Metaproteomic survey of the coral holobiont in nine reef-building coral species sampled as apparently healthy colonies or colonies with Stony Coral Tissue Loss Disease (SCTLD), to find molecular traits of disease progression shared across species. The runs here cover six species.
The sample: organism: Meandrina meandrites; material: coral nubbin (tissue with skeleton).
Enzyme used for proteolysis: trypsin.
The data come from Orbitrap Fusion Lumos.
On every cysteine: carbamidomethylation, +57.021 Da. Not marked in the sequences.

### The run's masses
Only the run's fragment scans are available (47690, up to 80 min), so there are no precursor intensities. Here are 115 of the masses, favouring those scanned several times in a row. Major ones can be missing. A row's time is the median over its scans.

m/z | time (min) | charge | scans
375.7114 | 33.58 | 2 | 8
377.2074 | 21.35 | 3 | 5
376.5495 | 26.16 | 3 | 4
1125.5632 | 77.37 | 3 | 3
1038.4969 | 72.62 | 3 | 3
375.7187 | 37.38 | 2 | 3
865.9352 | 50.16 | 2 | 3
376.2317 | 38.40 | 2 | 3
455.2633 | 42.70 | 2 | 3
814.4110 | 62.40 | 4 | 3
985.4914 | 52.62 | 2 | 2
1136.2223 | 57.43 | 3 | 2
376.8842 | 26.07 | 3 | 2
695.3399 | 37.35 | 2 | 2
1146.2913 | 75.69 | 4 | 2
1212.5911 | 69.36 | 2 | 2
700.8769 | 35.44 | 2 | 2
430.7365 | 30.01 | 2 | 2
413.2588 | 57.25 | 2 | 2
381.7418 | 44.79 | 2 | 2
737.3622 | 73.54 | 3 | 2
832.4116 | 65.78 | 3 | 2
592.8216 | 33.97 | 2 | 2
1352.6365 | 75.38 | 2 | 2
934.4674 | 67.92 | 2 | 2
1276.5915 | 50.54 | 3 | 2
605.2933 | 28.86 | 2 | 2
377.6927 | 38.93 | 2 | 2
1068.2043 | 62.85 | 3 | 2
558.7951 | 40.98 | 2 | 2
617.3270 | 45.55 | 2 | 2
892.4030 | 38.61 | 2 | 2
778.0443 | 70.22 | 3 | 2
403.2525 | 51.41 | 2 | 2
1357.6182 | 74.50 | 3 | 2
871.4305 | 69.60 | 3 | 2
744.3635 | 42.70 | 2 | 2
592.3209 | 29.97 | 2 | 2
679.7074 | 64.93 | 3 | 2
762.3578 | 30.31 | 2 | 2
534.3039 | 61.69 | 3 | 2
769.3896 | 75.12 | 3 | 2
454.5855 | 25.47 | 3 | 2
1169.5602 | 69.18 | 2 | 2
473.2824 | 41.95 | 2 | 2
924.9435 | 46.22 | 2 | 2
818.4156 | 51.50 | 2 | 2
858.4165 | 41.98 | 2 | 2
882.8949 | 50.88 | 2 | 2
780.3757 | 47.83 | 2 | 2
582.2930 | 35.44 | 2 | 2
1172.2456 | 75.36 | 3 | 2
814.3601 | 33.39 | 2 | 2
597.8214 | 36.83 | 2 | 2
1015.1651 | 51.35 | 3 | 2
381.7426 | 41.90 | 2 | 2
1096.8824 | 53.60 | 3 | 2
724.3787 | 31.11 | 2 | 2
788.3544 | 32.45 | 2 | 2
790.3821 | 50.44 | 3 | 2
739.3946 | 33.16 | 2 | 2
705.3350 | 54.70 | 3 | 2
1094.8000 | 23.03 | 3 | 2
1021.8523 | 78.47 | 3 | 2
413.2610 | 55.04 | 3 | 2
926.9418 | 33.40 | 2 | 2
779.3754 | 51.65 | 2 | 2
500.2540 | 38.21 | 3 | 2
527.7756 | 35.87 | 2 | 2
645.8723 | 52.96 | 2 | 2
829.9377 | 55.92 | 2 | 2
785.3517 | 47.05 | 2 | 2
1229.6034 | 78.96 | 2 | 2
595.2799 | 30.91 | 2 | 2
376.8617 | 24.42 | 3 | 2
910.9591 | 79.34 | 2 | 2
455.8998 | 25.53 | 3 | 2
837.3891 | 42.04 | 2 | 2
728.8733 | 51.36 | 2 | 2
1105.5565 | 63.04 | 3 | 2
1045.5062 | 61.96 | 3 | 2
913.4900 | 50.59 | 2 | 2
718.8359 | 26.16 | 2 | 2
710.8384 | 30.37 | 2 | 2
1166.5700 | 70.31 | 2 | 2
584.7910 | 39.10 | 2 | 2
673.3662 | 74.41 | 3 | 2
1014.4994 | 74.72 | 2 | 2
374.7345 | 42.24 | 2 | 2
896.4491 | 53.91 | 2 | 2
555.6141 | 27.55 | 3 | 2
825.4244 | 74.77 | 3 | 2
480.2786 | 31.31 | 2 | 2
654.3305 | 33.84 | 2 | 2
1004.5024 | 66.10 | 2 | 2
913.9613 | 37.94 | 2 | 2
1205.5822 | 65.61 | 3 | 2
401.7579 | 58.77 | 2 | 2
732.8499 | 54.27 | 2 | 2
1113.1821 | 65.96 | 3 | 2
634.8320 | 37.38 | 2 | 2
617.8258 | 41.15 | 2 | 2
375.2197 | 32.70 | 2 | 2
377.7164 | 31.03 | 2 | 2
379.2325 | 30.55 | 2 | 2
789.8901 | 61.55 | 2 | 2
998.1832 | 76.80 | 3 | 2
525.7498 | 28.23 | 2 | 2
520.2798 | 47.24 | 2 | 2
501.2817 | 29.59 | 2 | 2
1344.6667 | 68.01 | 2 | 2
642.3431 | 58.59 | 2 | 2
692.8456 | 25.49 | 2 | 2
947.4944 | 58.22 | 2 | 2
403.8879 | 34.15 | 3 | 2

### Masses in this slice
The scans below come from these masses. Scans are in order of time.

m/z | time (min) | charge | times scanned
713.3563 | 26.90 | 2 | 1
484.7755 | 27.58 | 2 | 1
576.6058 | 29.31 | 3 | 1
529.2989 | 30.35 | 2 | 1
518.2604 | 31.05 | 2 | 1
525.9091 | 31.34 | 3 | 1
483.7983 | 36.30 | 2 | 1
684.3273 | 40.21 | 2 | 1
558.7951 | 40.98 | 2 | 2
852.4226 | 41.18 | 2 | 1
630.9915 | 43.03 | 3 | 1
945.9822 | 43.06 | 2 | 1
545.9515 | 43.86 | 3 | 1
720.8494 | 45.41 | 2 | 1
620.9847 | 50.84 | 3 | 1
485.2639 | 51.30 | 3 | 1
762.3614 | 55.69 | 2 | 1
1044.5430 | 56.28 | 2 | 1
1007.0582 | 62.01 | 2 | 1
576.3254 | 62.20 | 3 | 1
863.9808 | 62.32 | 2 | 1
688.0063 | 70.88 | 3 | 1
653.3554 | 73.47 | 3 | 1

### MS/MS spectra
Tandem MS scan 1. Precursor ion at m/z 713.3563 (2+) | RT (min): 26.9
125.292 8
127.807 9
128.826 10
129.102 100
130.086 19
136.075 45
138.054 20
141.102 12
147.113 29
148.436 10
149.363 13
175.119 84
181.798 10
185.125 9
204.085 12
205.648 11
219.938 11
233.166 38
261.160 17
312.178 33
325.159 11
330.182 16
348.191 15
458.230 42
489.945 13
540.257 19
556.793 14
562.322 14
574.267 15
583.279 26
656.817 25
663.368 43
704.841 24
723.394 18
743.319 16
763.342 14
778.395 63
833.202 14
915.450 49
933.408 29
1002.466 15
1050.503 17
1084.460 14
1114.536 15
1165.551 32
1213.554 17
Putative peptide: LFSYHDTHLHR
ID confidence: very high, 99%
Other candidates: none
Fragment ions: 136.075 -> immonium Y; 175.119 -> y1+; 233.166 -> a2+; 261.160 -> b2+; 312.178 -> y2+; 330.182 -> b3-H2O+; 348.191 -> b3+; 458.230 -> y7++; 562.322 -> y4+; 574.267 -> y9-H2O++; 583.279 -> y9++; 656.817 -> y10++; 663.368 -> y5+; 704.841 -> precursor-NH3++; 763.342 -> b6+; 778.395 -> y6+; 915.450 -> y7+; 1114.536 -> b9+; 1165.551 -> y9+

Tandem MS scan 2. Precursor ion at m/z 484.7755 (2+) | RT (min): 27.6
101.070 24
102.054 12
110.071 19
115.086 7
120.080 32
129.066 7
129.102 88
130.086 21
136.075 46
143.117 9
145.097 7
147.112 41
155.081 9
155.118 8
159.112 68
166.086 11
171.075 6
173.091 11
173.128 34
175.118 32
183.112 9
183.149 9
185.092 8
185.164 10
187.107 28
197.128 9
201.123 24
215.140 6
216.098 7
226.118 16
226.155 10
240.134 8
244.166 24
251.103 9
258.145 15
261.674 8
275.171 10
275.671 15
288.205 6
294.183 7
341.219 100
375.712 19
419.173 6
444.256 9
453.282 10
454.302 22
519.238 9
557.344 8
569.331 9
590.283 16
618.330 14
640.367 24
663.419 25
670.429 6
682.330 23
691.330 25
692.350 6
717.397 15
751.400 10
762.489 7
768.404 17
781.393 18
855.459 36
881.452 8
Putative peptide: LSQADLPPK
ID confidence: very high, 99%
Other candidates: none
Fragment ions: 101.070 -> immonium Q; 129.102 -> y1-H2O+; 130.086 -> y1-NH3+; 147.112 -> y1+; 173.128 -> a2+; 183.112 -> b2-H2O+; 201.123 -> b2+; 226.155 -> y2-H2O+; 244.166 -> y2+; 341.219 -> y3+; 375.712 -> y7-H2O++; 454.302 -> y4+; 569.331 -> y5+; 640.367 -> y6+; 751.400 -> y7-NH3+; 855.459 -> y8+

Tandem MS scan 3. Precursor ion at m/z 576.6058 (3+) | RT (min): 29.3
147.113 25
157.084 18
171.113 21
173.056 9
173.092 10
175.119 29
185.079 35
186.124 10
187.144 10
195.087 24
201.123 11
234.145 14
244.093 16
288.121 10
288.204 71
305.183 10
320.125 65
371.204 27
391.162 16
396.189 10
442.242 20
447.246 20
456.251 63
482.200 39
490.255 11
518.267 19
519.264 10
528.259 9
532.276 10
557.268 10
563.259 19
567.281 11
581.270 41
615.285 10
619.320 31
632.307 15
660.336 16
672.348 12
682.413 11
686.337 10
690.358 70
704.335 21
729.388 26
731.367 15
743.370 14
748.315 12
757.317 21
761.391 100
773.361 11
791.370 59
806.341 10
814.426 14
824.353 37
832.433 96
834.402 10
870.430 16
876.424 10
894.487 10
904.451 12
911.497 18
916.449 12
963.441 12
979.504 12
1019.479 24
Putative peptide: GHTDAVQDLSFDHTGK
ID confidence: very high, 99%
Other candidates: none
Fragment ions: 147.113 -> y1+; 186.124 -> y2-H2O+; 195.087 -> b2+; 288.121 -> int TDA; 305.183 -> y3+; 396.189 -> y7++; 442.242 -> y4+; 482.200 -> b5+; 557.268 -> y5+; 563.259 -> b6-H2O+; 581.270 -> b6+; 704.335 -> y6+; 773.361 -> y7-H2O+; 791.370 -> y7+; 806.341 -> b8-H2O+; 824.353 -> b8+; 904.451 -> y8+; 1019.479 -> y9+

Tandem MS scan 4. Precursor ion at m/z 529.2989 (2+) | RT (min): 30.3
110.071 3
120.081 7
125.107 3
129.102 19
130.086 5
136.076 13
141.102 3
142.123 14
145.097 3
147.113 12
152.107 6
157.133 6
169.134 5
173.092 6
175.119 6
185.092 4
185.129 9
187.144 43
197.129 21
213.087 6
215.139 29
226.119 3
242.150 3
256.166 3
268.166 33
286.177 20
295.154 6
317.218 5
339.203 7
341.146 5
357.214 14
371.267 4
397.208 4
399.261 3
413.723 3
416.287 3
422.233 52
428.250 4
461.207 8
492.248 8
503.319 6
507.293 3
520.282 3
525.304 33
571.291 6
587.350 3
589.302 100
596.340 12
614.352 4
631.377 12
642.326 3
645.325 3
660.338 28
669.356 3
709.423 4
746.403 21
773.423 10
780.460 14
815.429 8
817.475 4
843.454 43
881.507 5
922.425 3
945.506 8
Putative peptide: LTPDQSVGLK
ID confidence: very high, 99%
Other candidates: none
Fragment ions: 129.102 -> y1-H2O+; 130.086 -> y1-NH3+; 147.113 -> y1+; 187.144 -> a2+; 197.129 -> b2-H2O+; 215.139 -> b2+; 317.218 -> y3+; 341.146 -> int PDQ; 357.214 -> int SVGL; 399.261 -> y4-NH3+; 413.723 -> y8-NH3++; 416.287 -> y4+; 422.233 -> y8++; 503.319 -> y5+; 614.352 -> y6-NH3+; 631.377 -> y6+; 746.403 -> y7+; 843.454 -> y8+

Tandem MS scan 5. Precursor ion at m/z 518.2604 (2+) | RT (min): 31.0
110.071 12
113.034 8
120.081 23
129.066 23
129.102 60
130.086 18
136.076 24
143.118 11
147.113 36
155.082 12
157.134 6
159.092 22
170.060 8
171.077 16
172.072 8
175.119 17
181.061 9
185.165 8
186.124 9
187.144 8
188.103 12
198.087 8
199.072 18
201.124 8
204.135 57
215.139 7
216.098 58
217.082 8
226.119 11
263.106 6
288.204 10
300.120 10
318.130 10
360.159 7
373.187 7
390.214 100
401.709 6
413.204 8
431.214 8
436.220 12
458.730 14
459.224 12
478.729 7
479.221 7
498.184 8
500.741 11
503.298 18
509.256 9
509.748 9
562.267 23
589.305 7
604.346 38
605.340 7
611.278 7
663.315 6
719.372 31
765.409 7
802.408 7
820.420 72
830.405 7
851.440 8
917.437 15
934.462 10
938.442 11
Putative peptide: TNTDTIWGK
ID confidence: very high, 99%
Other candidates: none
Fragment ions: 129.102 -> y1-H2O+; 130.086 -> y1-NH3+; 147.113 -> y1+; 159.092 -> immonium W; 186.124 -> y2-H2O+; 187.144 -> int TI-CO; 188.103 -> a2+; 198.087 -> b2-H2O+; 199.072 -> b2-NH3+; 204.135 -> y2+; 215.139 -> int TI; 216.098 -> b2+; 217.082 -> int TD; 300.120 -> b3-NH3+; 318.130 -> int TDT; 373.187 -> y3-NH3+; 390.214 -> y3+; 401.709 -> y7-H2O++; 431.214 -> int TDTI; 458.730 -> y8-H2O++; 459.224 -> y8-NH3++; 503.298 -> y4+; 509.256 -> precursor-H2O++; 509.748 -> precursor-NH3++; 604.346 -> y5+; 719.372 -> y6+; 802.408 -> y7-H2O+; 820.420 -> y7+; 917.437 -> y8-NH3+; 934.462 -> y8+

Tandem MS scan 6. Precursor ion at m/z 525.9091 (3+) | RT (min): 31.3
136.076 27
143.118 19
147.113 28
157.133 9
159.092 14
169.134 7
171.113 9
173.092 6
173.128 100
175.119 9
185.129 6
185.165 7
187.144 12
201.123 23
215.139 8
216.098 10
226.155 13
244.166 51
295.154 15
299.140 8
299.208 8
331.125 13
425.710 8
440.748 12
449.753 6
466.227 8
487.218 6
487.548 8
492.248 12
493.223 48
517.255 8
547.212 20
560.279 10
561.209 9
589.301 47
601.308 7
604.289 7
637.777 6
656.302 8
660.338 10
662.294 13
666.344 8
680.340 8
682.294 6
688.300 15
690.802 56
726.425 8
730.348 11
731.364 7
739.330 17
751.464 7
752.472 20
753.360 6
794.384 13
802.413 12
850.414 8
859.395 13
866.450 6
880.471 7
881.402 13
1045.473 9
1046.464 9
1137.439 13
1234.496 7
Putative peptide: SLTNDWEEHM[Oxidation]AVK
ID confidence: very high, 99%
Other candidates: none
Fragment ions: 147.113 -> y1+; 159.092 -> immonium W; 173.128 -> a2+; 201.123 -> b2+; 299.208 -> y3-H2O+; 331.125 -> int TND; 601.308 -> y5+; 637.777 -> y10++; 656.302 -> y11-CH4SO++; 688.300 -> y11++; 730.348 -> y6+; 859.395 -> y7+; 1045.473 -> y8+

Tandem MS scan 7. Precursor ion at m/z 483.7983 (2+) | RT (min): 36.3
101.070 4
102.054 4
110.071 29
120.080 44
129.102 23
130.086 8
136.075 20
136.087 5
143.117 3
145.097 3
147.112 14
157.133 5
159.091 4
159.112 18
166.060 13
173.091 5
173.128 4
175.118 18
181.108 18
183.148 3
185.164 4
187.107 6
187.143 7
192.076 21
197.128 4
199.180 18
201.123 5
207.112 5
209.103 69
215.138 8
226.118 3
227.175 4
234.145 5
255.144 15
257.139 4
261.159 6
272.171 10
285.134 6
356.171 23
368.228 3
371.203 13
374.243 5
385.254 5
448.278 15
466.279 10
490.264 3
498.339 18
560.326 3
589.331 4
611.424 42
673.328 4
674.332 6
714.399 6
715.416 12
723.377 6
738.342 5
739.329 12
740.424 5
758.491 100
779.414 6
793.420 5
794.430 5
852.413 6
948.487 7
Putative peptide: AHFIILPR
ID confidence: very high, 99%
Other candidates: none
Fragment ions: 110.071 -> immonium H; 120.080 -> immonium F; 175.118 -> y1+; 181.108 -> a2+; 199.180 -> int II-CO; 209.103 -> b2+; 227.175 -> int II; 255.144 -> y2-NH3+; 257.139 -> int HF-CO; 261.159 -> int FI; 272.171 -> y2+; 285.134 -> int HF; 356.171 -> b3+; 368.228 -> y3-NH3+; 374.243 -> int FII; 385.254 -> y3+; 448.278 -> y7++; 498.339 -> y4+; 611.424 -> y5+; 758.491 -> y6+

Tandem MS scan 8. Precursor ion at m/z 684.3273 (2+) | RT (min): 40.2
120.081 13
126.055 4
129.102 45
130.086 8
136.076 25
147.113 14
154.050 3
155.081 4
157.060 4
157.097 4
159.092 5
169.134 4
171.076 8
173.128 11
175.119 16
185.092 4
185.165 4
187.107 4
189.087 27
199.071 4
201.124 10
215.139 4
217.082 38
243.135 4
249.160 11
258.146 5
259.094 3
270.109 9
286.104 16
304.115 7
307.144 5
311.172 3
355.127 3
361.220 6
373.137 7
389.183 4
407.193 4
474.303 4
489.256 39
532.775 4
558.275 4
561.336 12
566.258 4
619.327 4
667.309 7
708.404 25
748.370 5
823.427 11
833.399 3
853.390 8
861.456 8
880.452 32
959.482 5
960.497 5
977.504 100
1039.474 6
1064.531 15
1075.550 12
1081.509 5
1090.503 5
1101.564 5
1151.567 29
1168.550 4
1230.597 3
Putative peptide: SESSPGDFSLSVR
ID confidence: very high, 99%
Other candidates: none
Fragment ions: 120.081 -> immonium F; 155.081 -> int PG; 157.097 -> int SP-CO; 173.128 -> int SL-CO; 175.119 -> y1+; 185.092 -> int SP; 187.107 -> int SV; 189.087 -> a2+; 199.071 -> b2-H2O+; 201.124 -> int SL; 217.082 -> b2+; 270.109 -> int PGD; 286.104 -> b3-H2O+; 304.115 -> b3+; 361.220 -> y3+; 373.137 -> b4-H2O+; 474.303 -> y4+; 489.256 -> y9++; 532.775 -> y10++; 561.336 -> y5+; 708.404 -> y6+; 823.427 -> y7+; 880.452 -> y8+; 977.504 -> y9+; 1064.531 -> y10+; 1151.567 -> y11+

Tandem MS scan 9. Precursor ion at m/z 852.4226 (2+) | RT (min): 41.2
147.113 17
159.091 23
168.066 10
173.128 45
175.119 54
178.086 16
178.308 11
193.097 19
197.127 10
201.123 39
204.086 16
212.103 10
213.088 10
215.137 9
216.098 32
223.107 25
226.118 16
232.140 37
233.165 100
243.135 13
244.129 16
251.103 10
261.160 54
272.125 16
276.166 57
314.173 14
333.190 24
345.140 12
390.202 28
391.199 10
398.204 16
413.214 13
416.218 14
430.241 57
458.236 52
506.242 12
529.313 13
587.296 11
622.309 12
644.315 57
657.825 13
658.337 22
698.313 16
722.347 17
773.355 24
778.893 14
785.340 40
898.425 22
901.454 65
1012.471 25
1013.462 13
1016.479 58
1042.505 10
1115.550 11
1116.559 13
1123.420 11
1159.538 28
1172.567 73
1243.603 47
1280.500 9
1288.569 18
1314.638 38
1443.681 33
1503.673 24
Putative peptide: FLEAAGVN[Deamidated]KEWPEGR
ID confidence: very high, 99%
Other candidates: none
Fragment ions: 159.091 -> immonium W; 175.119 -> y1+; 215.137 -> int LE-CO; 232.140 -> y2+; 233.165 -> a2+; 243.135 -> int LE; 244.129 -> int N[Deamidated]K; 261.160 -> b2+; 272.125 -> int EAA; 314.173 -> int LEA; 390.202 -> b3+; 458.236 -> y4+; 622.309 -> y11++; 644.315 -> y5+; 657.825 -> y12++; 722.347 -> y13++; 773.355 -> y6+; 778.893 -> y14++; 901.454 -> y7+; 1016.479 -> y8+; 1115.550 -> y9+; 1116.559 -> y9+ isotope; 1172.567 -> y10+; 1243.603 -> y11+; 1314.638 -> y12+; 1443.681 -> y13+

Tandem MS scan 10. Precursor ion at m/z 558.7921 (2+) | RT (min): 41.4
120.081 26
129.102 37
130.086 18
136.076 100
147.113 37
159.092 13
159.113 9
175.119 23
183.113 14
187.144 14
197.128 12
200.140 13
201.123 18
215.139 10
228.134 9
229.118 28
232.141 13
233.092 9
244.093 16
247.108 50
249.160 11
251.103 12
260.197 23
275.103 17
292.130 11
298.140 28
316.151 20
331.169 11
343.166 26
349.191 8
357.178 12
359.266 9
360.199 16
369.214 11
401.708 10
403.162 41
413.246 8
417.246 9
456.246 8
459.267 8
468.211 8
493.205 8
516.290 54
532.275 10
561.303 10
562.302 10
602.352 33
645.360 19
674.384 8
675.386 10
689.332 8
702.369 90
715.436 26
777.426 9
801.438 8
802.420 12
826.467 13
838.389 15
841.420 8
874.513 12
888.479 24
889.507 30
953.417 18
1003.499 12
Putative peptide: LDSVWGVAGGR
ID confidence: very high, 99%
Other candidates: none
Fragment ions: 159.092 -> immonium W; 175.119 -> y1+; 201.123 -> a2+; 228.134 -> int GVA; 229.118 -> b2+; 232.141 -> y2+; 298.140 -> b3-H2O+; 316.151 -> b3+; 360.199 -> y4+; 459.267 -> y5+; 516.290 -> y6+; 702.369 -> y7+; 801.438 -> y8+; 1003.499 -> y10+

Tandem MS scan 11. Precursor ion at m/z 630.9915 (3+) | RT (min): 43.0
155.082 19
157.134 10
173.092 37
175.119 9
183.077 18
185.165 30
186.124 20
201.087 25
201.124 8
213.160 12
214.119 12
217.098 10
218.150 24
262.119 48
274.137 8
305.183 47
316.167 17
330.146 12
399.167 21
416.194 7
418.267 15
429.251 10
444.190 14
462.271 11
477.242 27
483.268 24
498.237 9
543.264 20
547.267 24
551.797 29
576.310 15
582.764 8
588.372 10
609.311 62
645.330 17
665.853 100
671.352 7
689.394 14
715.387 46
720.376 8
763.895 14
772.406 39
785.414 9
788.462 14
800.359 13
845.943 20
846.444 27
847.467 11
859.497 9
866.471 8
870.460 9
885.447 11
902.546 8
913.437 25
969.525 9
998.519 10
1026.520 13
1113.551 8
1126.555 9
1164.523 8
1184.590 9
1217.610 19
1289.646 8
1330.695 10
Putative peptide: EAFNVIDQDRDGIISAK
ID confidence: very high, 99%
Other candidates: none
Fragment ions: 173.092 -> a2+; 183.077 -> b2-H2O+; 185.165 -> int VI-CO; 186.124 -> int NV-CO; 201.087 -> b2+; 201.124 -> y2-NH3+; 213.160 -> int VI; 214.119 -> int NV; 218.150 -> y2+; 262.119 -> int FN; 305.183 -> y3+; 330.146 -> b3-H2O+; 418.267 -> y4+; 444.190 -> b4-H2O+; 551.797 -> y10++; 588.372 -> y6+; 609.311 -> y11++; 665.853 -> y12++; 715.387 -> y13++; 763.895 -> y14-NH3++; 772.406 -> y14++; 845.943 -> y15++; 846.444 -> y15++ isotope; 859.497 -> y8+; 1217.610 -> y11+; 1330.695 -> y12+

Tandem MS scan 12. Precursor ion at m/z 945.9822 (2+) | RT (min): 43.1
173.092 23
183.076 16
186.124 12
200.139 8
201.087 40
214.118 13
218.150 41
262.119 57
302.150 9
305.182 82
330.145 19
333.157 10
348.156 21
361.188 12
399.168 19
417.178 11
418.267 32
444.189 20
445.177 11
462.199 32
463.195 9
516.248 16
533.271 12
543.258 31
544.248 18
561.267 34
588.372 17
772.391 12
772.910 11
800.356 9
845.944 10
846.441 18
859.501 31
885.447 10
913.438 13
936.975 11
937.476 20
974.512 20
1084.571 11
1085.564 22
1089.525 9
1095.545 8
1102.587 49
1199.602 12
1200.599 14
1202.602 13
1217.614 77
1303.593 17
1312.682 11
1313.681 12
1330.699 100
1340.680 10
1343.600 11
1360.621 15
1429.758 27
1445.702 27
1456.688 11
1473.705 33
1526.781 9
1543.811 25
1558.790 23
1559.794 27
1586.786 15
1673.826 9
The same neutral mass as scan 11, in a different charge state and at about the same time. The peaks in common include that scan's y2+, y3+, y4+, y6+, y8+, y11+, y12+ and y15++.
Putative peptide: EAFNVIDQDRDGIISAK
ID confidence: very high, 99%
Other candidates: none
Fragment ions: 173.092 -> a2+; 183.076 -> b2-H2O+; 186.124 -> int NV-CO; 200.139 -> y2-H2O+; 201.087 -> b2+; 214.118 -> int NV; 218.150 -> y2+; 262.119 -> int FN; 305.182 -> y3+; 330.145 -> b3-H2O+; 333.157 -> int AFN; 348.156 -> b3+; 361.188 -> int FNV; 418.267 -> y4+; 444.189 -> b4-H2O+; 445.177 -> b4-NH3+; 462.199 -> b4+; 533.271 -> a5+; 543.258 -> b5-H2O+; 561.267 -> b5+; 588.372 -> y6+; 845.944 -> y15++; 846.441 -> y15++ isotope; 859.501 -> y8+; 936.975 -> precursor-H2O++; 937.476 -> precursor-NH3++; 1084.571 -> y10-H2O+; 1085.564 -> y10-NH3+; 1102.587 -> y10+; 1199.602 -> y11-H2O+; 1200.599 -> y11-H2O+ isotope; 1217.614 -> y11+; 1303.593 -> b11+; 1312.682 -> y12-H2O+; 1313.681 -> y12-NH3+; 1330.699 -> y12+; 1343.600 -> b12-NH3+; 1360.621 -> b12+; 1429.758 -> y13+; 1445.702 -> a13+; 1473.705 -> b13+; 1526.781 -> y14-NH3+; 1543.811 -> y14+; 1558.790 -> a14+; 1559.794 -> a14+ isotope; 1586.786 -> b14+; 1673.826 -> b15+

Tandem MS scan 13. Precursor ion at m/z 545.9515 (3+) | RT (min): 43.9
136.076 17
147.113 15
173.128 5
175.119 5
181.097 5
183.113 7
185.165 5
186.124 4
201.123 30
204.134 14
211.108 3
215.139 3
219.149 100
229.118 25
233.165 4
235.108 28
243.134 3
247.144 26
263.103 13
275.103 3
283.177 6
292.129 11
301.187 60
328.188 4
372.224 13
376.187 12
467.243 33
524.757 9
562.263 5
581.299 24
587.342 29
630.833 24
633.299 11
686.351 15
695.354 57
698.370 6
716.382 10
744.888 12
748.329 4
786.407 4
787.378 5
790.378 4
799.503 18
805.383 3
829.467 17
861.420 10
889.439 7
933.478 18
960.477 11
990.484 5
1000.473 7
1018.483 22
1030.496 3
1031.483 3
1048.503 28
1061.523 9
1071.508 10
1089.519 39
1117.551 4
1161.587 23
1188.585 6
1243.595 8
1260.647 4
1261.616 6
Putative peptide: FVEVIDFREEAPGK
ID confidence: very high, 99%
Other candidates: none
Fragment ions: 147.113 -> y1+; 186.124 -> y2-H2O+; 201.123 -> int VE-CO; 204.134 -> y2+; 211.108 -> int VE-H2O; 219.149 -> a2+; 229.118 -> int VE; 235.108 -> int DF-CO; 247.144 -> b2+; 263.103 -> int DF; 283.177 -> y3-H2O+; 301.187 -> y3+; 328.188 -> int VEV; 372.224 -> y4+; 376.187 -> b3+; 467.243 -> y8++; 524.757 -> y9++; 562.263 -> int FREE; 581.299 -> y10++; 630.833 -> y11++; 686.351 -> y12-H2O++; 695.354 -> y12++; 744.888 -> y13++; 786.407 -> y7+; 933.478 -> y8+; 1030.496 -> y9-H2O+; 1031.483 -> y9-NH3+; 1048.503 -> y9+; 1161.587 -> y10+; 1260.647 -> y11+

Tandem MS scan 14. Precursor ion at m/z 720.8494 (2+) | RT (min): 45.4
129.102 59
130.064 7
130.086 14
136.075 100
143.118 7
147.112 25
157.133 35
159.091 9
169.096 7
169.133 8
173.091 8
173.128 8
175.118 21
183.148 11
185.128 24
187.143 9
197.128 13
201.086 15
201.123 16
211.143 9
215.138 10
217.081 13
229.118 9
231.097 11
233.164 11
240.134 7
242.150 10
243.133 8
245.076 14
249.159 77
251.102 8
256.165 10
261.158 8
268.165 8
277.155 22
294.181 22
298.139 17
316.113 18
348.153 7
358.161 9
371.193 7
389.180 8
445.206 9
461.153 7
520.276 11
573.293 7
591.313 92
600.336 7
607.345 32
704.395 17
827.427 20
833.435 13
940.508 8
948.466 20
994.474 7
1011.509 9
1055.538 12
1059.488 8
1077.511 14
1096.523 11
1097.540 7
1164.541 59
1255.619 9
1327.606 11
Putative peptide: LYSEDELPAEFK
ID confidence: very high, 99%
Other candidates: none
Fragment ions: 129.102 -> y1-H2O+; 130.086 -> y1-NH3+; 136.075 -> immonium Y; 147.112 -> y1+; 169.096 -> int PA; 173.091 -> int AE-CO; 183.148 -> int LP-CO; 201.086 -> int AE; 211.143 -> int LP; 215.138 -> int EL-CO; 217.081 -> int SE; 243.133 -> int EL; 245.076 -> int ED; 249.159 -> a2+; 251.102 -> int YS; 277.155 -> b2+; 294.181 -> y2+; 298.139 -> int PAE; 348.153 -> int AEF; 358.161 -> int DEL; 445.206 -> int PAEF; 461.153 -> int SEDE; 591.313 -> y5+; 704.395 -> y6+; 833.435 -> y7+; 948.466 -> y8+; 1077.511 -> y9+; 1164.541 -> y10+; 1327.606 -> y11+

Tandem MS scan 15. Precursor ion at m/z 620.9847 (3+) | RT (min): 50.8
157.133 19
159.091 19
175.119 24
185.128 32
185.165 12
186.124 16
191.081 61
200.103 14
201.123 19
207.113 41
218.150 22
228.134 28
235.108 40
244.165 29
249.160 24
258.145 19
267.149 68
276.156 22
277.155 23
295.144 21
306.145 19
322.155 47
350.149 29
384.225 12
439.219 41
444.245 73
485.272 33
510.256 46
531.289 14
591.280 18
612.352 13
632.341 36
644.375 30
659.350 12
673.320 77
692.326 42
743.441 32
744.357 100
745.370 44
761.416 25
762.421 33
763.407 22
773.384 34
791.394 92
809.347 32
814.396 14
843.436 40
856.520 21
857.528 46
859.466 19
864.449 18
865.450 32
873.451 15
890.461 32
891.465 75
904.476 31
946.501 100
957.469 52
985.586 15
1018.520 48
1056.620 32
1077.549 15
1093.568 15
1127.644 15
Putative peptide: KFDEATVLNVAYAYEK
ID confidence: very high, 99%
Other candidates: none
Fragment ions: 258.145 -> y2-H2O+; 276.156 -> y2+; 306.145 -> int AYA; 439.219 -> y3+; 510.256 -> y4+; 591.280 -> b5+; 673.320 -> y5+; 692.326 -> b6+; 744.357 -> y6+; 773.384 -> b7-H2O+; 791.394 -> b7+; 904.476 -> b8+; 957.469 -> y8+; 1018.520 -> b9+

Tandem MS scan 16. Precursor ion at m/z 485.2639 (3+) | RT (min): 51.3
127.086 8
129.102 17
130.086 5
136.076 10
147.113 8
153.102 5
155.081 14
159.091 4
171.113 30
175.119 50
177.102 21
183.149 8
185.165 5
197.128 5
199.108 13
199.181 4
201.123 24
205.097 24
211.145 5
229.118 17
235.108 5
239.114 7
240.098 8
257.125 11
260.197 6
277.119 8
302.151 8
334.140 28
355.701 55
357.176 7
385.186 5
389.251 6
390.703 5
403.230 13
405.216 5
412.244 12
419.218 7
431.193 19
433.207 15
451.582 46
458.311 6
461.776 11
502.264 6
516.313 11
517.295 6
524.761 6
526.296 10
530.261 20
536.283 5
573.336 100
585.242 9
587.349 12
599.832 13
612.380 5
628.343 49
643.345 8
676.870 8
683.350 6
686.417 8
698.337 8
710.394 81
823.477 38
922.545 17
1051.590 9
Putative peptide: TPGFEVIHGLLDR
ID confidence: very high, 99%
Other candidates: none
Fragment ions: 127.086 -> int PG-CO; 155.081 -> int PG; 171.113 -> a2+; 175.119 -> y1+; 177.102 -> int GF-CO; 199.108 -> b2+; 201.123 -> int EV-CO; 205.097 -> int GF; 229.118 -> int EV; 277.119 -> int FE; 302.151 -> int PGF; 334.140 -> int GFE; 355.701 -> y6++; 385.186 -> b4-H2O+; 403.230 -> y3+; 412.244 -> y7++; 431.193 -> int PGFE; 433.207 -> int GFEV; 451.582 -> y12+++; 461.776 -> y8++; 516.313 -> y4+; 517.295 -> y9-H2O++; 526.296 -> y9++; 530.261 -> int PGFEV; 573.336 -> y5+; 599.832 -> y10++; 628.343 -> y11++; 643.345 -> int PGFEVI; 676.870 -> y12++; 710.394 -> y6+; 823.477 -> y7+; 922.545 -> y8+; 1051.590 -> y9+

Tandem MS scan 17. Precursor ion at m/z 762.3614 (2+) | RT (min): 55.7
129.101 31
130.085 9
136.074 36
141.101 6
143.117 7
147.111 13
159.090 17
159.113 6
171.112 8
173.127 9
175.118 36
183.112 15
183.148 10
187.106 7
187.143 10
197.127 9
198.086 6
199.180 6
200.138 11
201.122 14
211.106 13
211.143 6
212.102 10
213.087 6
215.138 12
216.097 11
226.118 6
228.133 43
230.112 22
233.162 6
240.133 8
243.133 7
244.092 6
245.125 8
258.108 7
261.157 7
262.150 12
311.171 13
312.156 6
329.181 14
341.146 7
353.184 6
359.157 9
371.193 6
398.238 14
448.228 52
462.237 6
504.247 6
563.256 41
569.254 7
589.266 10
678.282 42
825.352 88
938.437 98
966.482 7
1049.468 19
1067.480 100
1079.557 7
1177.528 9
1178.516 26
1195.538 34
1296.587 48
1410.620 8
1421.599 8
Putative peptide: LNTQELFDDWSR
ID confidence: very high, 99%
Other candidates: none
Fragment ions: 159.090 -> immonium W; 175.118 -> y1+; 198.086 -> int NT-H2O; 200.138 -> a2+; 211.106 -> b2-NH3+; 212.102 -> int TQ-H2O; 215.138 -> int EL-CO; 216.097 -> int NT; 228.133 -> b2+; 230.112 -> int TQ; 233.162 -> int LF-CO; 243.133 -> int EL; 245.125 -> y2-NH3+; 258.108 -> int QE; 261.157 -> int LF; 262.150 -> y2+; 311.171 -> b3-H2O+; 312.156 -> b3-NH3+; 329.181 -> b3+; 341.146 -> int TQE-H2O; 353.184 -> int QEL-H2O; 359.157 -> int TQE; 371.193 -> int QEL; 448.228 -> y3+; 563.256 -> y4+; 569.254 -> b5-NH3+; 589.266 -> y9-H2O++; 678.282 -> y5+; 825.352 -> y6+; 938.437 -> y7+; 1049.468 -> y8-H2O+; 1067.480 -> y8+; 1177.528 -> y9-H2O+; 1178.516 -> y9-NH3+; 1195.538 -> y9+; 1296.587 -> y10+; 1410.620 -> y11+

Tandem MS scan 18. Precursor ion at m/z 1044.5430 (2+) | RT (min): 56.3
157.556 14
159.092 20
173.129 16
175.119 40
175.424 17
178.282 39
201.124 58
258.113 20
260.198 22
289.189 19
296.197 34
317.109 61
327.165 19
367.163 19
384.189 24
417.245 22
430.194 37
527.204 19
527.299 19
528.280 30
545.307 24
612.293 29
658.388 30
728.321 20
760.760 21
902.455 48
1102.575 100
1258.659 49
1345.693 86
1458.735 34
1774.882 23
Putative peptide: LSISGGDISGVSIDELQQAAK
ID confidence: very high, 99%
Other candidates: none
Fragment ions: 173.129 -> a2+; 201.124 -> b2+; 289.189 -> y3+; 296.197 -> b3-H2O+; 317.109 -> int SGGD; 417.245 -> y4+; 528.280 -> y5-NH3+; 545.307 -> y5+; 612.293 -> b7-H2O+; 658.388 -> y6+; 902.455 -> y8+; 1102.575 -> y10+; 1258.659 -> y12+; 1345.693 -> y13+; 1774.882 -> y18+

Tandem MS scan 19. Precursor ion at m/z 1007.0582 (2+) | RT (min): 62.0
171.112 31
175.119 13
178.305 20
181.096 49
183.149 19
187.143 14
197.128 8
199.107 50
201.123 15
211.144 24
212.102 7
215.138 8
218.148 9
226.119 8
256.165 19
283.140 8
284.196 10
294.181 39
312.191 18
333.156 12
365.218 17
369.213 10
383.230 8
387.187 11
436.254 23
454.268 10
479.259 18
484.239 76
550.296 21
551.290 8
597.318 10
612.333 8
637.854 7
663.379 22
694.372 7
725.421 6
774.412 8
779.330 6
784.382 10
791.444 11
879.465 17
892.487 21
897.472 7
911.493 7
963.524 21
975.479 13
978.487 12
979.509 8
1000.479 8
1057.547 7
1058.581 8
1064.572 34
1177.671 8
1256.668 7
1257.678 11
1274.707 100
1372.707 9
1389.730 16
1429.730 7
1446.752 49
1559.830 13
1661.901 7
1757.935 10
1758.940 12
Putative peptide: AALPTIGDPITATQLANFAK
ID confidence: very high, 99%
Other candidates: none
Fragment ions: 171.112 -> int IG; 181.096 -> int PT-H2O; 183.149 -> int LP-CO; 187.143 -> int TI-CO; 197.128 -> int TI-H2O; 199.107 -> int PT; 201.123 -> y2-NH3+; 211.144 -> int LP; 215.138 -> int TI; 218.148 -> y2+; 256.165 -> b3+; 294.181 -> int LPT-H2O; 312.191 -> int LPT; 333.156 -> int ANF; 365.218 -> y3+; 369.213 -> int PTIG; 383.230 -> int ALPT; 387.187 -> int TIGD; 436.254 -> b5-H2O+; 454.268 -> b5+; 479.259 -> y4+; 484.239 -> int PTIGD; 550.296 -> y5+; 612.333 -> int PITATQ; 637.854 -> y12++; 663.379 -> y6+; 774.412 -> y7-NH3+; 791.444 -> y7+; 879.465 -> y17++; 892.487 -> y8+; 963.524 -> y9+; 1064.572 -> y10+; 1257.678 -> y12-NH3+; 1274.707 -> y12+; 1372.707 -> y13-NH3+; 1389.730 -> y13+; 1429.730 -> y14-NH3+; 1446.752 -> y14+; 1559.830 -> y15+; 1757.935 -> y17+; 1758.940 -> y17+ isotope

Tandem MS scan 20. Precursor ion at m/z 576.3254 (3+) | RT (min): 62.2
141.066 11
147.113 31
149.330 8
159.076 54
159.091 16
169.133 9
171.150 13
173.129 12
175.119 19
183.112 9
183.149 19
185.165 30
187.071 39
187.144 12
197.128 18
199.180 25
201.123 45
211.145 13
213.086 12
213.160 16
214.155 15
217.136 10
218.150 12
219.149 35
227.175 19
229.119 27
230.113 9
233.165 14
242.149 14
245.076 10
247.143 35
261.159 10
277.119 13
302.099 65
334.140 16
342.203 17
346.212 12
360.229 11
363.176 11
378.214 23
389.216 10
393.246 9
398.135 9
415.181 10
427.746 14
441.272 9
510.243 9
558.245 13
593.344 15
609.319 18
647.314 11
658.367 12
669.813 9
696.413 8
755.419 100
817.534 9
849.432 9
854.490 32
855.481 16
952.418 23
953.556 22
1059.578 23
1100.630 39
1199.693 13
Putative peptide: DADILVFVVPHQFVK
ID confidence: very high, 99%
Other candidates: none
Fragment ions: 147.113 -> y1+; 159.076 -> a2+; 185.165 -> int LV-CO; 187.071 -> b2+; 197.128 -> y3++; 199.180 -> int IL-CO; 201.123 -> int DI-CO; 213.160 -> int LV; 219.149 -> int VF-CO; 227.175 -> int IL; 229.119 -> int DI; 247.143 -> int VF; 261.159 -> y4++; 302.099 -> b3+; 342.203 -> int DIL; 346.212 -> int VFV; 360.229 -> int LVF; 363.176 -> int PHQ; 378.214 -> y6++; 393.246 -> y3+; 415.181 -> b4+; 427.746 -> y7++; 441.272 -> int DILV; 510.243 -> int PHQF; 609.319 -> b6-H2O+; 658.367 -> y5+; 755.419 -> y6+; 854.490 -> y7+; 953.556 -> y8+; 1100.630 -> y9+; 1199.693 -> y10+

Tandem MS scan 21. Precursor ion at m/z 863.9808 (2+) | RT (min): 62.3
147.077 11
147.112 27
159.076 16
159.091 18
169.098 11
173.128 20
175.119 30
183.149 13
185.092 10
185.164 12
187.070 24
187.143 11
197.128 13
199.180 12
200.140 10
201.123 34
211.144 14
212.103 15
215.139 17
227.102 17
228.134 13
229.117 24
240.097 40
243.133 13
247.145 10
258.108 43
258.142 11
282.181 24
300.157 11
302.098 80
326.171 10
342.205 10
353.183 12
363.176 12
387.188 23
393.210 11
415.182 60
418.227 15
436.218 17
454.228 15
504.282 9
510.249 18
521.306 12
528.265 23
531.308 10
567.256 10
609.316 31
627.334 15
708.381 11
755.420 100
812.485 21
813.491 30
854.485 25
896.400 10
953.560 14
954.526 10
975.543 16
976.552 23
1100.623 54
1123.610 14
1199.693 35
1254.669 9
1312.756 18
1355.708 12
The same neutral mass as scan 20, in a different charge state and at about the same time. Recurring here: that scan's b3+, b4+, y1+, y6+, y7+, y8+, y9+ and y10+.
Putative peptide: DADILVFVVPHQFVK
ID confidence: very high, 99%
Other candidates: none
Fragment ions: 147.112 -> y1+; 159.076 -> a2+; 187.070 -> b2+; 197.128 -> int VP; 201.123 -> int DI-CO; 229.117 -> int DI; 247.145 -> int VF; 300.157 -> int ADI; 302.098 -> b3+; 363.176 -> int PHQ; 387.188 -> a4+; 415.182 -> b4+; 504.282 -> y4-NH3+; 510.249 -> b5-H2O+; 521.306 -> y4+; 528.265 -> b5+; 609.316 -> b6-H2O+; 627.334 -> b6+; 755.420 -> y6+; 854.485 -> y7+; 953.560 -> y8+; 954.526 -> b9-H2O+; 1100.623 -> y9+; 1199.693 -> y10+

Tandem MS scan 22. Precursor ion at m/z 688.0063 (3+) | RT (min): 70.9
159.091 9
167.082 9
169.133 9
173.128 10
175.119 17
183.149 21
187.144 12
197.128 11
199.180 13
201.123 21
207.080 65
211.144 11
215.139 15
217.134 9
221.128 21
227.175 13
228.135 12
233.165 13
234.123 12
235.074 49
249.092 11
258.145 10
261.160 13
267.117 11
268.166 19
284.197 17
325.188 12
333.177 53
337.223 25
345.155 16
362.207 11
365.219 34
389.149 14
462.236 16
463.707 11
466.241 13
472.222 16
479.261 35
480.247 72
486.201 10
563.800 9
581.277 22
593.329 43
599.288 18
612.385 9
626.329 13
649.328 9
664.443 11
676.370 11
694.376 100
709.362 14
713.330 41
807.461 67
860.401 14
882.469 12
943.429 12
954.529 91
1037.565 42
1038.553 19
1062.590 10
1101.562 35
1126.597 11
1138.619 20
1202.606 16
Putative peptide: M[Oxidation]SPGPINFTM[Oxidation]FLTLFGEK
ID confidence: very high, 99%
Other candidates: none
Fragment ions: 183.149 -> int PI-CO; 187.144 -> int LT-CO; 197.128 -> int LT-H2O; 207.080 -> a2+; 211.144 -> int PI; 215.139 -> int LT; 228.135 -> int IN; 233.165 -> int FL-CO; 235.074 -> b2+; 249.092 -> int TM[Oxidation]; 258.145 -> y2-H2O+; 261.160 -> int FL; 268.166 -> int GPI; 325.188 -> int PIN; 333.177 -> y3+; 362.207 -> int FLT; 365.219 -> int PGPI; 389.149 -> b4+; 462.236 -> y4-H2O+; 479.261 -> int PGPIN; 480.247 -> y4+; 486.201 -> b5+; 581.277 -> b6-H2O+; 593.329 -> y5+; 599.288 -> b6+; 626.329 -> int PGPINF; 649.328 -> b7-CH4SO+; 676.370 -> y6-H2O+; 694.376 -> y6+; 713.330 -> b7+; 807.461 -> y7+; 860.401 -> b8+; 943.429 -> b9-H2O+; 954.529 -> y8+; 1037.565 -> y9-CH4SO+; 1101.562 -> y9+; 1138.619 -> y10-CH4SO+; 1202.606 -> y10+

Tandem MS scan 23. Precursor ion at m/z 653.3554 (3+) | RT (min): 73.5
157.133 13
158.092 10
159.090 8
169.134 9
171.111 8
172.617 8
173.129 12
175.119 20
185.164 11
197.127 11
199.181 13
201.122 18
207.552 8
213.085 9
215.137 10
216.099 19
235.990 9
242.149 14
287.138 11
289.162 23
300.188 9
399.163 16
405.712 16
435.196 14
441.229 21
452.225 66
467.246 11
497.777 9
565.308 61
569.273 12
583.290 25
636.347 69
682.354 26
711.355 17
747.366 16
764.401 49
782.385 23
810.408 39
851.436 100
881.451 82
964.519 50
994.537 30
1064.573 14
Putative peptide: VPWDALQALLSQAIYGGR
ID confidence: very high, 98%
Other candidates: none
Fragment ions: 158.092 -> y1-NH3+; 159.090 -> immonium W; 169.134 -> a2+; 173.129 -> int LS-CO; 175.119 -> y1+; 197.127 -> b2+; 201.122 -> int LS; 216.099 -> int SQ; 242.149 -> int LQ; 289.162 -> y3+; 399.163 -> int PWD; 435.196 -> y4-NH3+; 452.225 -> y4+; 565.308 -> y5+; 569.273 -> b5+; 583.290 -> int PWDAL; 636.347 -> y6+; 682.354 -> b6+; 764.401 -> y7+; 810.408 -> b7+; 851.436 -> y8+; 881.451 -> b8+; 964.519 -> y9+; 994.537 -> b9+

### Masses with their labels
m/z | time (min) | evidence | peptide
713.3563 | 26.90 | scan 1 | LFSYHDTHLHR
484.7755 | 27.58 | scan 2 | LSQADLPPK
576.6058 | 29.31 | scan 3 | GHTDAVQDLSFDHTGK
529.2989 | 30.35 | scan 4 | LTPDQSVGLK
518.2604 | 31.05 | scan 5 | TNTDTIWGK
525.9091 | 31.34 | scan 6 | SLTNDWEEHM[Oxidation]AVK
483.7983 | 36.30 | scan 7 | AHFIILPR
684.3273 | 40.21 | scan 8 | SESSPGDFSLSVR
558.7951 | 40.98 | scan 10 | LDSVWGVAGGR
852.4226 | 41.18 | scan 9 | FLEAAGVN[Deamidated]KEWPEGR
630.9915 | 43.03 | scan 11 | EAFNVIDQDRDGIISAK
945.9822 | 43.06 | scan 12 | EAFNVIDQDRDGIISAK
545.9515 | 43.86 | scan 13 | FVEVIDFREEAPGK
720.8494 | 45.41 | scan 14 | LYSEDELPAEFK
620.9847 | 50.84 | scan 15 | KFDEATVLNVAYAYEK
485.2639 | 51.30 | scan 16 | TPGFEVIHGLLDR
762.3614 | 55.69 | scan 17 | LNTQELFDDWSR
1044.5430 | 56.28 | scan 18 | LSISGGDISGVSIDELQQAAK
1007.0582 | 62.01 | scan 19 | AALPTIGDPITATQLANFAK
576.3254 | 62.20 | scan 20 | DADILVFVVPHQFVK
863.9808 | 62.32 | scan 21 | DADILVFVVPHQFVK
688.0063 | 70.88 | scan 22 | M[Oxidation]SPGPINFTM[Oxidation]FLTLFGEK
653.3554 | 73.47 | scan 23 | VPWDALQALLSQAIYGGR